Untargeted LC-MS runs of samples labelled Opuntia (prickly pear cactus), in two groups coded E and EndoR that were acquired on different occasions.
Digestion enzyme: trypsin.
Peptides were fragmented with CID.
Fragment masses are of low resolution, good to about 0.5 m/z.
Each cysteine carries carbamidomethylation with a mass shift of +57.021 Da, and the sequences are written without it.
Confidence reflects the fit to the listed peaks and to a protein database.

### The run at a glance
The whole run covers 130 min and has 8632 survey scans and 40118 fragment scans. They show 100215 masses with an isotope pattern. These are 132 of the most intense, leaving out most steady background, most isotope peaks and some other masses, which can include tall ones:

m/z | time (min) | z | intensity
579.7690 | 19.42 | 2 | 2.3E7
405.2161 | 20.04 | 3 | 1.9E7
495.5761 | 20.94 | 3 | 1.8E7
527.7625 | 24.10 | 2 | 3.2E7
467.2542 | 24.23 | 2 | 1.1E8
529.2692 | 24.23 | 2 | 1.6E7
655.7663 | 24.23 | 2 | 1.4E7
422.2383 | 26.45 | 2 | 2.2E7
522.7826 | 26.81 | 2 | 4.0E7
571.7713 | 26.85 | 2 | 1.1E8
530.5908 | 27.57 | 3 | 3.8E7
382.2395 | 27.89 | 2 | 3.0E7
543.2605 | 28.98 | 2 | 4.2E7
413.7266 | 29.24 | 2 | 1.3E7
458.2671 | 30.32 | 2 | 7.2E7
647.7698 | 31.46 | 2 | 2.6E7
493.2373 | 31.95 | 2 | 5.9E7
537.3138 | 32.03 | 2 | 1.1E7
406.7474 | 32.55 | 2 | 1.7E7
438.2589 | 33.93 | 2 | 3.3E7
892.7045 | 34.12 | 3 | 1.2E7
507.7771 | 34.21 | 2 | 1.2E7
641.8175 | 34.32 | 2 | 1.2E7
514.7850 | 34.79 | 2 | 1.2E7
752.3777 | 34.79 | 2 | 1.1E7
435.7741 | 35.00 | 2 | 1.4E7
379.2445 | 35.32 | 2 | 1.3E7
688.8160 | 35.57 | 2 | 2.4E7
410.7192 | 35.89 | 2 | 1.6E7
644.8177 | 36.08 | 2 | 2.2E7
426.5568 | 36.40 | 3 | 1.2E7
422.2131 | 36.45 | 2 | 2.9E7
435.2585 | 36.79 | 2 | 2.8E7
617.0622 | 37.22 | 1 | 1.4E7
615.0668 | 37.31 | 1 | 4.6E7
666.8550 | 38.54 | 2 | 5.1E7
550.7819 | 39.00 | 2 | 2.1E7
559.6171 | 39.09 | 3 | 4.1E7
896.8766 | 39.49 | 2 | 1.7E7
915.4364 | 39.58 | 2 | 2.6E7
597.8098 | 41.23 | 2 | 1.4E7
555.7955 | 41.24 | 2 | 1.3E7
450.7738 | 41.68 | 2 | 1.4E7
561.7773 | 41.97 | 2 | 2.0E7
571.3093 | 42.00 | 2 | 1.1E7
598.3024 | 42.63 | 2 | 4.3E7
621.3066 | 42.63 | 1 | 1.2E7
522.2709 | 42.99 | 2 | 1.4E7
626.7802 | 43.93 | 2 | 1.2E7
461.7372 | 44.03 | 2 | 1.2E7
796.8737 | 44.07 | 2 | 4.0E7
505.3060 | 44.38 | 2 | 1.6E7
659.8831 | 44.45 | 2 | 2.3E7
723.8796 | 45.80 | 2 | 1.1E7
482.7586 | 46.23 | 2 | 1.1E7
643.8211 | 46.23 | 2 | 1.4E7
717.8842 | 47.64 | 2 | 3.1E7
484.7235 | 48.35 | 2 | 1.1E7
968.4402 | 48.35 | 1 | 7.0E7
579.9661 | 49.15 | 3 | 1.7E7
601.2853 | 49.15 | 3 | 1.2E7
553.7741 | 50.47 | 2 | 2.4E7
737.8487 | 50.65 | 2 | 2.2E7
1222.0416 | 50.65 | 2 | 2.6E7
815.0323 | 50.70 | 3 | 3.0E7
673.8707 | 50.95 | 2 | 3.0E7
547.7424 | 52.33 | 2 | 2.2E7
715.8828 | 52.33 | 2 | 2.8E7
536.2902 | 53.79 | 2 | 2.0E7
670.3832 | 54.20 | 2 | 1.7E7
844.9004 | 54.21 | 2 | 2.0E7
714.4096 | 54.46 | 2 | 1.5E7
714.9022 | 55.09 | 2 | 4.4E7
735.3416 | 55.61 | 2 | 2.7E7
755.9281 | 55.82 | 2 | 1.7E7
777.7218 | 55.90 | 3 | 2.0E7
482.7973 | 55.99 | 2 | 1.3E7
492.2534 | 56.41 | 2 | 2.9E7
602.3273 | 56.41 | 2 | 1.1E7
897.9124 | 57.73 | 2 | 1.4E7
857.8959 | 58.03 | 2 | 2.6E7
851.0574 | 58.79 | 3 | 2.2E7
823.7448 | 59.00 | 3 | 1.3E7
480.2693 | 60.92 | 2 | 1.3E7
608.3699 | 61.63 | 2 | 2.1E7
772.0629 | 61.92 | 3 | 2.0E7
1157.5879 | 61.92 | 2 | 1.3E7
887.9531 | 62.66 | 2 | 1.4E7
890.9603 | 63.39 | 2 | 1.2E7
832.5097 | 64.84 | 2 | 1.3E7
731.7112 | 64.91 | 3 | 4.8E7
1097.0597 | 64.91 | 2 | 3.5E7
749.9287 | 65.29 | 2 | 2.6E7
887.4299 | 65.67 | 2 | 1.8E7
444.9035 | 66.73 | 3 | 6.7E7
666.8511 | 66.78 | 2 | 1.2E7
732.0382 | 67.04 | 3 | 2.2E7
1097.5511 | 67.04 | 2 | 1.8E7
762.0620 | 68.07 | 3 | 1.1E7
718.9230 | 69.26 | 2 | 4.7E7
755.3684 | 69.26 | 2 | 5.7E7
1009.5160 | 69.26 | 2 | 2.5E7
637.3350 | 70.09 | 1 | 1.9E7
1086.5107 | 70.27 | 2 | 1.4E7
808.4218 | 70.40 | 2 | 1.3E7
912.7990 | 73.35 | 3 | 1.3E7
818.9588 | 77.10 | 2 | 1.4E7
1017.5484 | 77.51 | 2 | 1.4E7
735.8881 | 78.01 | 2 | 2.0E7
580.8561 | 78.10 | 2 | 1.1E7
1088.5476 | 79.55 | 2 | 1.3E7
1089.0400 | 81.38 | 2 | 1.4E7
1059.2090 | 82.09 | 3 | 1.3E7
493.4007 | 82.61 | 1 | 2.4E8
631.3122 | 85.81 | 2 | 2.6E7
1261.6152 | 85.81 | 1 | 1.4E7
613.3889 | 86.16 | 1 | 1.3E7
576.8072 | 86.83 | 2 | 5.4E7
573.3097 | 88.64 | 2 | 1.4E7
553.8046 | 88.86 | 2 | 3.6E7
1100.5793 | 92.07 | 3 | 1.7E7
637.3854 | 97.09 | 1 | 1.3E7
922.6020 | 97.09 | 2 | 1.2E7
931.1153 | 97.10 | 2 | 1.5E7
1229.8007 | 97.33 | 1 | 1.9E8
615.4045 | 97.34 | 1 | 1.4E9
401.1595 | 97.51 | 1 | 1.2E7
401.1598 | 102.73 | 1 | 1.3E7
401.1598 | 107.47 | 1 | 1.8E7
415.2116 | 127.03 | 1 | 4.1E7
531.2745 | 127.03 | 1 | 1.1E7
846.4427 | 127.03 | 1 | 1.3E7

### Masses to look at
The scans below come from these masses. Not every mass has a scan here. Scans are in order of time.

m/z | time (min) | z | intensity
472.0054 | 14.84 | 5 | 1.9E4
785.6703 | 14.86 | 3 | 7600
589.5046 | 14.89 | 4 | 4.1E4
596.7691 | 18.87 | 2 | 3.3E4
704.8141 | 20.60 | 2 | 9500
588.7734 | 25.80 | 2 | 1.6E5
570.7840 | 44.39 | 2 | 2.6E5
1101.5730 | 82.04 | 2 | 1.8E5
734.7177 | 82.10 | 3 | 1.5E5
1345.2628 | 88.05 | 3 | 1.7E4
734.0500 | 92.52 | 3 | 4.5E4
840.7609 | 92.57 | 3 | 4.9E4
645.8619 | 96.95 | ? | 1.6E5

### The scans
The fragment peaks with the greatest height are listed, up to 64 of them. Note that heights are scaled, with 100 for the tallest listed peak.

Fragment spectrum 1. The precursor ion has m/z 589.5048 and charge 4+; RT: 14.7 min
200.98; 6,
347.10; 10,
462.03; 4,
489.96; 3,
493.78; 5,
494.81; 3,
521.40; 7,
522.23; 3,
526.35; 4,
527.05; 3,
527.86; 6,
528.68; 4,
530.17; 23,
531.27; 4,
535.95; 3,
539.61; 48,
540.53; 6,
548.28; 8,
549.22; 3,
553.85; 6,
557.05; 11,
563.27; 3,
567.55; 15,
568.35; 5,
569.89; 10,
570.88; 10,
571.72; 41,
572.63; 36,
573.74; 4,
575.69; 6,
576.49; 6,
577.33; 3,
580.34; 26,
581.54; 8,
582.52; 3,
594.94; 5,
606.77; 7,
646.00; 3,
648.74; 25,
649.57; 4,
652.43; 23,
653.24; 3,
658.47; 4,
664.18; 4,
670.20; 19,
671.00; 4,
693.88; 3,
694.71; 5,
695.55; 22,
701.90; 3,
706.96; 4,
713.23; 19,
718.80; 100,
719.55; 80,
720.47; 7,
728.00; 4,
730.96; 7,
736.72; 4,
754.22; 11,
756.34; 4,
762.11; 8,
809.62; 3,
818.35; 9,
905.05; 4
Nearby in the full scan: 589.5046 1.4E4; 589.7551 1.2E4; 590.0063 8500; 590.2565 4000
Peptide: AEAEHDRDQDEPNKEEDAEK
P(correct): 99%
Peaks accounted for:
* 347.10 = y3
* 530.17 = y9(2+)
* 594.94 = y10(2+)
* 648.74 = b11(2+)
* 652.43 = y11(2+) or y16(3+)
* 695.55 = y17(3+)
* 754.22 = b13(2+)
* 762.11 = y19(3+)
* 818.35 = b14(2+)

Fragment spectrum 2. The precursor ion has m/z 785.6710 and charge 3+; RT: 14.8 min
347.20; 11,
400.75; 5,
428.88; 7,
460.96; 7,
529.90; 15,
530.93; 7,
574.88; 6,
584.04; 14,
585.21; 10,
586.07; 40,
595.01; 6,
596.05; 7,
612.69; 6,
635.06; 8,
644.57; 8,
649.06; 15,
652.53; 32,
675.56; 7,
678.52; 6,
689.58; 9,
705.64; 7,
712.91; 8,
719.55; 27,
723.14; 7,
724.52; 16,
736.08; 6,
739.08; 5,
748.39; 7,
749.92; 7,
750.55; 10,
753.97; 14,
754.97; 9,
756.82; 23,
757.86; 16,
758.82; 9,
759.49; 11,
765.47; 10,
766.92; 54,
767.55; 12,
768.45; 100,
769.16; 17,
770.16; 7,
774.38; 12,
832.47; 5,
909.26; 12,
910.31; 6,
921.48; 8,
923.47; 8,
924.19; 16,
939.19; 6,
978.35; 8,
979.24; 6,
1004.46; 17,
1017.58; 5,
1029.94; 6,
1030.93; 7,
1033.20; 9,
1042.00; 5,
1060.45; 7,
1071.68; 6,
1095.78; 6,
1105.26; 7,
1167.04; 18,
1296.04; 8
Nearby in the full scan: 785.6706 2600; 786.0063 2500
The same neutral mass as scan 1, at another charge and at about the same time. Shared peaks include scan 1's b11(2+), b13(2+) and y3.
Peptide: AEAEHDRDQDEPNKEEDAEK
P(correct): 99%
Peaks accounted for:
* 347.20 = y3
* 584.04 = b10(2+)
* 586.07 = y10-H2O(2+) or y10-NH3(2+)
* 635.06 = b6-H2O
* 649.06 = b11(2+)
* 652.53 = y11(2+) or y16(3+)
* 753.97 = b13(2+)
* 909.26 = y15(2+)
* 924.19 = b8
* 978.35 = y16(2+)

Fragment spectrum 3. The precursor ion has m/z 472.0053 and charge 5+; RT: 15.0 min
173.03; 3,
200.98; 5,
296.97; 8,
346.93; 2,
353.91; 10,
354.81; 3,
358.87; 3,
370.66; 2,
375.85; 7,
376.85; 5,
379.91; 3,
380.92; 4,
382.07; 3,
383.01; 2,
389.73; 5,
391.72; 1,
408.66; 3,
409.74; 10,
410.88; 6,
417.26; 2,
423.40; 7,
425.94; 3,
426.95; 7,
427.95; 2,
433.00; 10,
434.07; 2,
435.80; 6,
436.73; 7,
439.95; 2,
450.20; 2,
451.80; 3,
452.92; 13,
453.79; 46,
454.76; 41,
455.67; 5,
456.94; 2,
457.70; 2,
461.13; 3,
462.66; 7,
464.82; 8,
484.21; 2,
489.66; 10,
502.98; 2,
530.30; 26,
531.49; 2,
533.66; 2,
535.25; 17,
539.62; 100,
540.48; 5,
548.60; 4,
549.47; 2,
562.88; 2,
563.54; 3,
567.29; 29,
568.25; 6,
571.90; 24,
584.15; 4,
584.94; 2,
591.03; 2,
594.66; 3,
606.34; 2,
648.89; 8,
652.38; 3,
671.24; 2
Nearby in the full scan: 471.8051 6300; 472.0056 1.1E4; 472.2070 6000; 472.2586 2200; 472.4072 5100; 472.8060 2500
Peptide: AEAEHDRDQDEPNKEEDAEK via the M+1 peak
P(correct): 99%
Peaks accounted for:
* 433.00 = b11(3+)
* 530.30 = y9(2+)

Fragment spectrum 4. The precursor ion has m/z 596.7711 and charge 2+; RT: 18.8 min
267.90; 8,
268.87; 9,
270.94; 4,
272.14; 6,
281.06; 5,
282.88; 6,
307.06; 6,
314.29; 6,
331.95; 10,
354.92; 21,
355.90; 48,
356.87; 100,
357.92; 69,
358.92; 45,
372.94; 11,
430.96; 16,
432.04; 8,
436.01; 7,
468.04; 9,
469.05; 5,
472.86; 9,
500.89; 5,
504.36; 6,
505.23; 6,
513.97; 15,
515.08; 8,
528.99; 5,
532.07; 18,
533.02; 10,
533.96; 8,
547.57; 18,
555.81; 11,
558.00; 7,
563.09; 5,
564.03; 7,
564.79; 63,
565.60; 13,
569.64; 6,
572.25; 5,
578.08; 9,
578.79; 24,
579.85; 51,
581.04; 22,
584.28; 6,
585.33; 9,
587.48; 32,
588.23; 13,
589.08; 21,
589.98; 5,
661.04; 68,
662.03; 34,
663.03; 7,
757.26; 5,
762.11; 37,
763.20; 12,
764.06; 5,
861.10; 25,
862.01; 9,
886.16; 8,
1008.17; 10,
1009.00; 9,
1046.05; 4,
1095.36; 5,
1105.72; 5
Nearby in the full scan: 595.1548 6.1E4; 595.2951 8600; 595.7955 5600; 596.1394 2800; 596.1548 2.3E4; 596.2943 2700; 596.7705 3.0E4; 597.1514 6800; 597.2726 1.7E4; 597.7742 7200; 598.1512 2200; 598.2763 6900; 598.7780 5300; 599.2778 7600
Peptide: PSM[Oxidation]VTPGAECK
P(correct): 99%
Peaks accounted for:
* 307.06 = y2
* 331.95 = b3
* 430.96 = b4
* 436.01 = y3
* 513.97 = b5-H2O
* 532.07 = b5
* 564.03 = y5
* 587.48 = precursor-H2O(2+)
* 661.04 = y6
* 662.03 = y6 iso1
* 757.26 = b8
* 762.11 = y7
* 763.20 = y7 iso1
* 861.10 = y8
* 862.01 = y8 iso1
* 886.16 = b9
* 1008.17 = y9
* 1095.36 = y10

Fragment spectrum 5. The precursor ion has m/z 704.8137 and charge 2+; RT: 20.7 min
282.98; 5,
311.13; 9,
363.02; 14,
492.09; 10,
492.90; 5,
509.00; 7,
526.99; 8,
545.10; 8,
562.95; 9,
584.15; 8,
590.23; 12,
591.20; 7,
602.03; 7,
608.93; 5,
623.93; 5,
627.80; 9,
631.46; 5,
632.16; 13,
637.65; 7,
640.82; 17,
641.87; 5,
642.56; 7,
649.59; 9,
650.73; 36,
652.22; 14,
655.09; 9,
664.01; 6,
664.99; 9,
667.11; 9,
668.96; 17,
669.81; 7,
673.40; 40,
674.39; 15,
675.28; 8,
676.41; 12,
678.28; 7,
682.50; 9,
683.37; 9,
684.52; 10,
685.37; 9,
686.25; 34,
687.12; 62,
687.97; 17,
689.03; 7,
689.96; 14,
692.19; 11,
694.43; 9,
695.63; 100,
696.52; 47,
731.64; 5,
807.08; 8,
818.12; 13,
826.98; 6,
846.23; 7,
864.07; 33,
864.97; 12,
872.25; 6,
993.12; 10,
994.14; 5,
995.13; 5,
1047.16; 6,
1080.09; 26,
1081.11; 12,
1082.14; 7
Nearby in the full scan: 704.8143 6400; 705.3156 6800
Peptide: GATVSEGDEAETSR
P(correct): 99%
Peaks accounted for:
* 311.13 = b4-H2O
* 363.02 = y3
* 492.09 = y4
* 526.99 = b6-H2O
* 562.95 = y5
* 584.15 = b7-H2O
* 590.23 = y11(2+)
* 602.03 = b7
* 640.82 = y12(2+)
* 676.41 = y13(2+)
* 692.19 = y6
* 695.63 = precursor-H2O(2+)
* 807.08 = y7
* 864.07 = y8
* 864.97 = y8 iso1
* 993.12 = y9
* 994.14 = y9 iso1
* 1080.09 = y10
* 1081.11 = y10 iso1

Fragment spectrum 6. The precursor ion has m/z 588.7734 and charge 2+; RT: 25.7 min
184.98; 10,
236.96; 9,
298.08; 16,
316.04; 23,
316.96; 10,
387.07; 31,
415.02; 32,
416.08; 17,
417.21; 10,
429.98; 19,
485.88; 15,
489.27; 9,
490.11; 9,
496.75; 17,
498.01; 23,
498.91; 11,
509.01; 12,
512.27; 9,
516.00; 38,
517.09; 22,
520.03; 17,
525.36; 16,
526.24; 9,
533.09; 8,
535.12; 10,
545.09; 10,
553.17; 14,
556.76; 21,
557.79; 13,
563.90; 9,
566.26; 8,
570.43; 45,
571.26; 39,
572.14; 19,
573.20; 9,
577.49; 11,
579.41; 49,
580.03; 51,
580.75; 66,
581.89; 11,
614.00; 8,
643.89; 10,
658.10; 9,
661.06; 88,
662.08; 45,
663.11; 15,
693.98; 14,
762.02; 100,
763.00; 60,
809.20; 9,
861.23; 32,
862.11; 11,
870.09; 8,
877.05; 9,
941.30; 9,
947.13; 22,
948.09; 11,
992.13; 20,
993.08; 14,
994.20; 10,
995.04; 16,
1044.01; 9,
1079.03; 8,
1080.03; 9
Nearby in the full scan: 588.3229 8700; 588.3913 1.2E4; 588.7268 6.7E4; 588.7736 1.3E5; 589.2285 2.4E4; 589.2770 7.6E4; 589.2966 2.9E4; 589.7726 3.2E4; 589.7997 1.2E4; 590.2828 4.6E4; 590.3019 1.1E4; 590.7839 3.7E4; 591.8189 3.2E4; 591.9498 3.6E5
Compared with scan 4, the neutral mass is about 16.00 Da lighter. Shared peaks include that scan's y5, y6, y7 and y8. Shifted by that mass: that scan's b3 to 316.04, b4 to 415.02, b5 to 516.00, b9 to 870.09, y9 to 992.13.
Peptide: PSMVTPGAECK
P(correct): 99%
Peaks accounted for:
* 184.98 = b2
* 316.04 = b3
* 415.02 = b4
* 496.75 = y9(2+)
* 498.01 = b5-H2O
* 516.00 = b5
* 563.90 = y5
* 580.03 = precursor-H2O(2+)
* 661.06 = y6
* 662.08 = y6 iso1
* 762.02 = y7
* 763.00 = y7 iso1
* 861.23 = y8
* 862.11 = y8 iso1
* 870.09 = b9
* 992.13 = y9
* 993.08 = y9 iso1

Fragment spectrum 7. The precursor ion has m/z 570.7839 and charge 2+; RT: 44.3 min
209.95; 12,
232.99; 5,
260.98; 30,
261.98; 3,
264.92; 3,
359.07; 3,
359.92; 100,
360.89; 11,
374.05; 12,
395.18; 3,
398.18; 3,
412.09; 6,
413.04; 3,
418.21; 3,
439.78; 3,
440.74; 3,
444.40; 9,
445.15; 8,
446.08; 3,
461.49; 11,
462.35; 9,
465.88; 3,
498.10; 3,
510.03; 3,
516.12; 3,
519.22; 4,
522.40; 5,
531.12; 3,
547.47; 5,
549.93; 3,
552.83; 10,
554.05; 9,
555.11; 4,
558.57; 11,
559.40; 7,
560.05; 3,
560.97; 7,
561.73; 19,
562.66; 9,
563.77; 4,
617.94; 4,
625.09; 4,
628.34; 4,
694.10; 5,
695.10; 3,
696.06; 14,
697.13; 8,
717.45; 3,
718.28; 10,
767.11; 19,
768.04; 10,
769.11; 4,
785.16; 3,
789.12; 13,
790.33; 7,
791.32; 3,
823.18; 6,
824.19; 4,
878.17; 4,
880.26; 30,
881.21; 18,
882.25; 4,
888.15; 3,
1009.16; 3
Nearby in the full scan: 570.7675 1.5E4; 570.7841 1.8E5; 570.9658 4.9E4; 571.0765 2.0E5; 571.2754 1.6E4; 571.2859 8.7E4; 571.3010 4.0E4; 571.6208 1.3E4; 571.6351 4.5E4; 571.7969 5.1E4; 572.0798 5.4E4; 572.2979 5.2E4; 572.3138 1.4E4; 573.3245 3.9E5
Peptide: MEIAADSLYK
P(correct): 90%
Peaks accounted for:
* 232.99 = a2
* 260.98 = b2
* 374.05 = b3
* 445.15 = b4
* 446.08 = b4 iso1
* 498.10 = b5-H2O
* 516.12 = b5
* 561.73 = precursor-H2O(2+)
* 625.09 = y5
* 696.06 = y6
* 697.13 = y6 iso1
* 718.28 = b7
* 767.11 = y7
* 768.04 = y7 iso1
* 880.26 = y8
* 881.21 = y8 iso1

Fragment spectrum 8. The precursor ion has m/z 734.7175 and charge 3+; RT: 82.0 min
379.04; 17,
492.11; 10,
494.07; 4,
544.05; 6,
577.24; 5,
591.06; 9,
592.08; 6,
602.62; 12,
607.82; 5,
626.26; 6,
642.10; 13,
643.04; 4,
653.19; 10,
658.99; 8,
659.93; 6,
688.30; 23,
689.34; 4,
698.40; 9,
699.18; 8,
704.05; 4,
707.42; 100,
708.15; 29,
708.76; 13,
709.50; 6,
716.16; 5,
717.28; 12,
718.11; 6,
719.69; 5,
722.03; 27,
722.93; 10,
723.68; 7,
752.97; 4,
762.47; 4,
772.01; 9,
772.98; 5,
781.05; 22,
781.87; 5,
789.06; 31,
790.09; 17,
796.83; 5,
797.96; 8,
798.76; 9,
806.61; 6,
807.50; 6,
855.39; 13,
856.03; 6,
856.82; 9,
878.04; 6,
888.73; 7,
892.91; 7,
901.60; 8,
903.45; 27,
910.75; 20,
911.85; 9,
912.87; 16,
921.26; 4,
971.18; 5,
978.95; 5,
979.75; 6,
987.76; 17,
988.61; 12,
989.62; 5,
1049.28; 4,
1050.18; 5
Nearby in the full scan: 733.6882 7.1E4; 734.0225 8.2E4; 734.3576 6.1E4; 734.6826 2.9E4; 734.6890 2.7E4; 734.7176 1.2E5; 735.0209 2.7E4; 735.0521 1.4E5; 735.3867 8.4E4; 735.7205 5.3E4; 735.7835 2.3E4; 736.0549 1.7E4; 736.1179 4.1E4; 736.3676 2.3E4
Peptide: LNPTSEFPPGLEDTLVLTMK
P(correct): 99%
Peaks accounted for:
* 379.04 = y3
* 492.11 = y4
* 577.24 = b11(2+)
* 591.06 = y5
* 642.10 = b6
* 643.04 = b6 iso1
* 658.99 = y12(2+)
* 707.42 = y13(2+)
* 781.05 = y14(2+)
* 789.06 = b7
* 790.09 = b7 iso1
* 888.73 = y16(2+)
* 987.76 = y18(2+)

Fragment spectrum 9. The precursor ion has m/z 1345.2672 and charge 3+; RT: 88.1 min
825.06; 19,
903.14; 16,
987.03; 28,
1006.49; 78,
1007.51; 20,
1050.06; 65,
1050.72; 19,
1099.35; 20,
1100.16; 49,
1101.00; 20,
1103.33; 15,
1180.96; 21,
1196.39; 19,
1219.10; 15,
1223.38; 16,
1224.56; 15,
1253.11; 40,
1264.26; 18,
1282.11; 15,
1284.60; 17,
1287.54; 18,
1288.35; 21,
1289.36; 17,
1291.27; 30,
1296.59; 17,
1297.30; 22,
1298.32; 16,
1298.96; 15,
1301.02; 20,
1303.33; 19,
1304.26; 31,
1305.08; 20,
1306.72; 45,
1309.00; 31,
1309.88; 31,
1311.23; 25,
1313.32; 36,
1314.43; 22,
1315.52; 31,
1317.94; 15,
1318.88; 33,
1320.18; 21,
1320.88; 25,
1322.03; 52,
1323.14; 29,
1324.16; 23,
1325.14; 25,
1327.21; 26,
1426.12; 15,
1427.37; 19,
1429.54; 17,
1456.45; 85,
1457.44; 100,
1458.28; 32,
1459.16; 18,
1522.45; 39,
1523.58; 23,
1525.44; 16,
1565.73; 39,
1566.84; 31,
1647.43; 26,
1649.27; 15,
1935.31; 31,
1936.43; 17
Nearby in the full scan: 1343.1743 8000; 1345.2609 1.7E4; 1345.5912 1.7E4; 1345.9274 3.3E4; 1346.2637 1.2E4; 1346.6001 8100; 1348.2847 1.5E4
Peptide: VLADEVLYSMPM[Oxidation]YGSYVSGPCDGVYYLYNYDEAGR via the M+1 peak
P(correct): 80%
Alternative assignments: VLADEVLYSM[Oxidation]PMYGSYVSGPCDGVYYLYNYDEAGR via the M+1 peak, probability 10%
The fragments leave the site open.
Peaks accounted for (top candidate):
* 903.14 = b8
* 987.03 = y8
* 1006.49 = y17(2+)
* 1050.06 = y18(2+)
* 1099.35 = y19(2+)
* 1100.16 = y9
* 1101.00 = y9 iso1
* 1103.33 = b10-H2O
* 1180.96 = y20(2+)
* 1253.11 = y22(2+)
* 1304.26 = b24(2+)
* 1456.45 = y25(2+)
* 1522.45 = y26(2+)
* 1525.44 = y12
* 1565.73 = y27(2+)
* 1647.43 = y28(2+)

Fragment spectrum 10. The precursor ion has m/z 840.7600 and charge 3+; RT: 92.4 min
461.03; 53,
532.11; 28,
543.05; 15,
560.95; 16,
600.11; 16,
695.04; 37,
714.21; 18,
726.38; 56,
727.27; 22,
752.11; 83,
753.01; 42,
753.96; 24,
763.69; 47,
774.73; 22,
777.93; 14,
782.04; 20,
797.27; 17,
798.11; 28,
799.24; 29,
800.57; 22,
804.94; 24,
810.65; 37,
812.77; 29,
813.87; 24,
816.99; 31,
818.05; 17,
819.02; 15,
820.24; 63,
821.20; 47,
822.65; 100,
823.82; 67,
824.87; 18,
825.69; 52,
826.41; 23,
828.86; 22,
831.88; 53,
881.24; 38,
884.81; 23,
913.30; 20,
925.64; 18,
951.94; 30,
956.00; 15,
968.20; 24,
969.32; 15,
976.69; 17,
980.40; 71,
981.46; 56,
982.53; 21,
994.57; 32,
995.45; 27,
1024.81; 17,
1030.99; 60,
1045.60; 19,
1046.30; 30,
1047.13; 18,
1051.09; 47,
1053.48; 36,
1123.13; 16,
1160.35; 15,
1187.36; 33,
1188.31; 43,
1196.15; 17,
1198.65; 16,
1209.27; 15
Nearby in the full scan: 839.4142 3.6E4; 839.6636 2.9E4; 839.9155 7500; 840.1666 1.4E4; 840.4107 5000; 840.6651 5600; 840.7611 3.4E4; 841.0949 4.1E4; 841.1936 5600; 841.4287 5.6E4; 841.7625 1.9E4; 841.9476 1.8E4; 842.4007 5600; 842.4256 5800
Peptide: SLASAMGPAAVELLSAGIEGYADQAK
P(correct): 99%
Peaks accounted for:
* 461.03 = y4
* 532.11 = y5
* 543.05 = b6-H2O or b12(2+)
* 560.95 = b6
* 600.11 = b7-H2O or b13(2+)
* 695.04 = y6
* 726.38 = b16-H2O(2+)
* 752.11 = y7
* 753.01 = y7 iso1
* 763.69 = b17(2+)
* 820.24 = b18(2+)
* 881.24 = y8
* 884.81 = b19(2+)
* 913.30 = b20(2+)
* 951.94 = y19(2+)
* 980.40 = y20(2+)
* 994.57 = y9 or b21(2+)
* 1030.99 = b22(2+)
* 1046.30 = y21(2+)
* 1051.09 = y10
* 1160.35 = y24(2+)
* 1187.36 = b25(2+)
* 1209.27 = y12

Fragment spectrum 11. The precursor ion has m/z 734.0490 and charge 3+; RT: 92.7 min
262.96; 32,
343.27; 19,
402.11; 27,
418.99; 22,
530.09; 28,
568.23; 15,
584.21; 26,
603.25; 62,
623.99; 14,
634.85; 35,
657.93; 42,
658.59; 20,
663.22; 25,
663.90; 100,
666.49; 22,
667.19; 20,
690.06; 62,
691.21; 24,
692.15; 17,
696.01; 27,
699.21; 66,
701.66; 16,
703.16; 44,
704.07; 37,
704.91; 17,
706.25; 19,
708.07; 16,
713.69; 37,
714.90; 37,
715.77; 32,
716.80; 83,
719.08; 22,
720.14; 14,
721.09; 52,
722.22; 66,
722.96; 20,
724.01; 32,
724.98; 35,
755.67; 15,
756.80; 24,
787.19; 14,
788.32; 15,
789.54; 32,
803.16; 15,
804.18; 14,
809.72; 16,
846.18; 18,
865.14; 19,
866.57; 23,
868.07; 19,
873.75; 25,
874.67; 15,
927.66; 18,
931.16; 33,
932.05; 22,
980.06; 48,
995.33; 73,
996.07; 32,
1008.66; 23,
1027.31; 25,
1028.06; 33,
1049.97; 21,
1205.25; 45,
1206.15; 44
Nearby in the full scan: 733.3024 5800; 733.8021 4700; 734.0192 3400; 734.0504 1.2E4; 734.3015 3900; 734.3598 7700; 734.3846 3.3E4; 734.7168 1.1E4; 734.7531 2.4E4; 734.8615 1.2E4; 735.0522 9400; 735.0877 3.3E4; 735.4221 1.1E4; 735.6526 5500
Peptide: ALYYIIMQCLGAICGAGVVK
P(correct): 99%
Peaks accounted for:
* 402.11 = y4
* 530.09 = y6
* 603.25 = y12(2+)
* 623.99 = b5
* 634.85 = b10(2+)
* 663.90 = b11(2+)
* 666.49 = y13(2+)
* 690.06 = y7
* 691.21 = y7 iso1
* 699.21 = b12(2+)
* 719.08 = b6-H2O
* 755.67 = b13(2+)
* 803.16 = y8
* 868.07 = b7
* 931.16 = y10
* 932.05 = y10 iso1
* 996.07 = b8
* 1008.66 = y18(2+)
* 1027.31 = b19(2+) or y11-NH3

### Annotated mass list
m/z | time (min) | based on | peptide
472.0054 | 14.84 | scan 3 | AEAEHDRDQDEPNKEEDAEK via the M+1 peak
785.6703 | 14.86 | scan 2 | AEAEHDRDQDEPNKEEDAEK
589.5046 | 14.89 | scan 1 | AEAEHDRDQDEPNKEEDAEK
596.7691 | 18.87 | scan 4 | PSM[Oxidation]VTPGAECK
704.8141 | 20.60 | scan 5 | GATVSEGDEAETSR
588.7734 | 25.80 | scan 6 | PSMVTPGAECK
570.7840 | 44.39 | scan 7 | MEIAADSLYK
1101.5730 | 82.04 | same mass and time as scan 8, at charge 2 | LNPTSEFPPGLEDTLVLTMK
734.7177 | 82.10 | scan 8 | LNPTSEFPPGLEDTLVLTMK
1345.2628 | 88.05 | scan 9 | VLADEVLYSMPM[Oxidation]YGSYVSGPCDGVYYLYNYDEAGR via the M+1 peak (site uncertain)
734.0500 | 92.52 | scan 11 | ALYYIIMQCLGAICGAGVVK
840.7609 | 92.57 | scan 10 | SLASAMGPAAVELLSAGIEGYADQAK
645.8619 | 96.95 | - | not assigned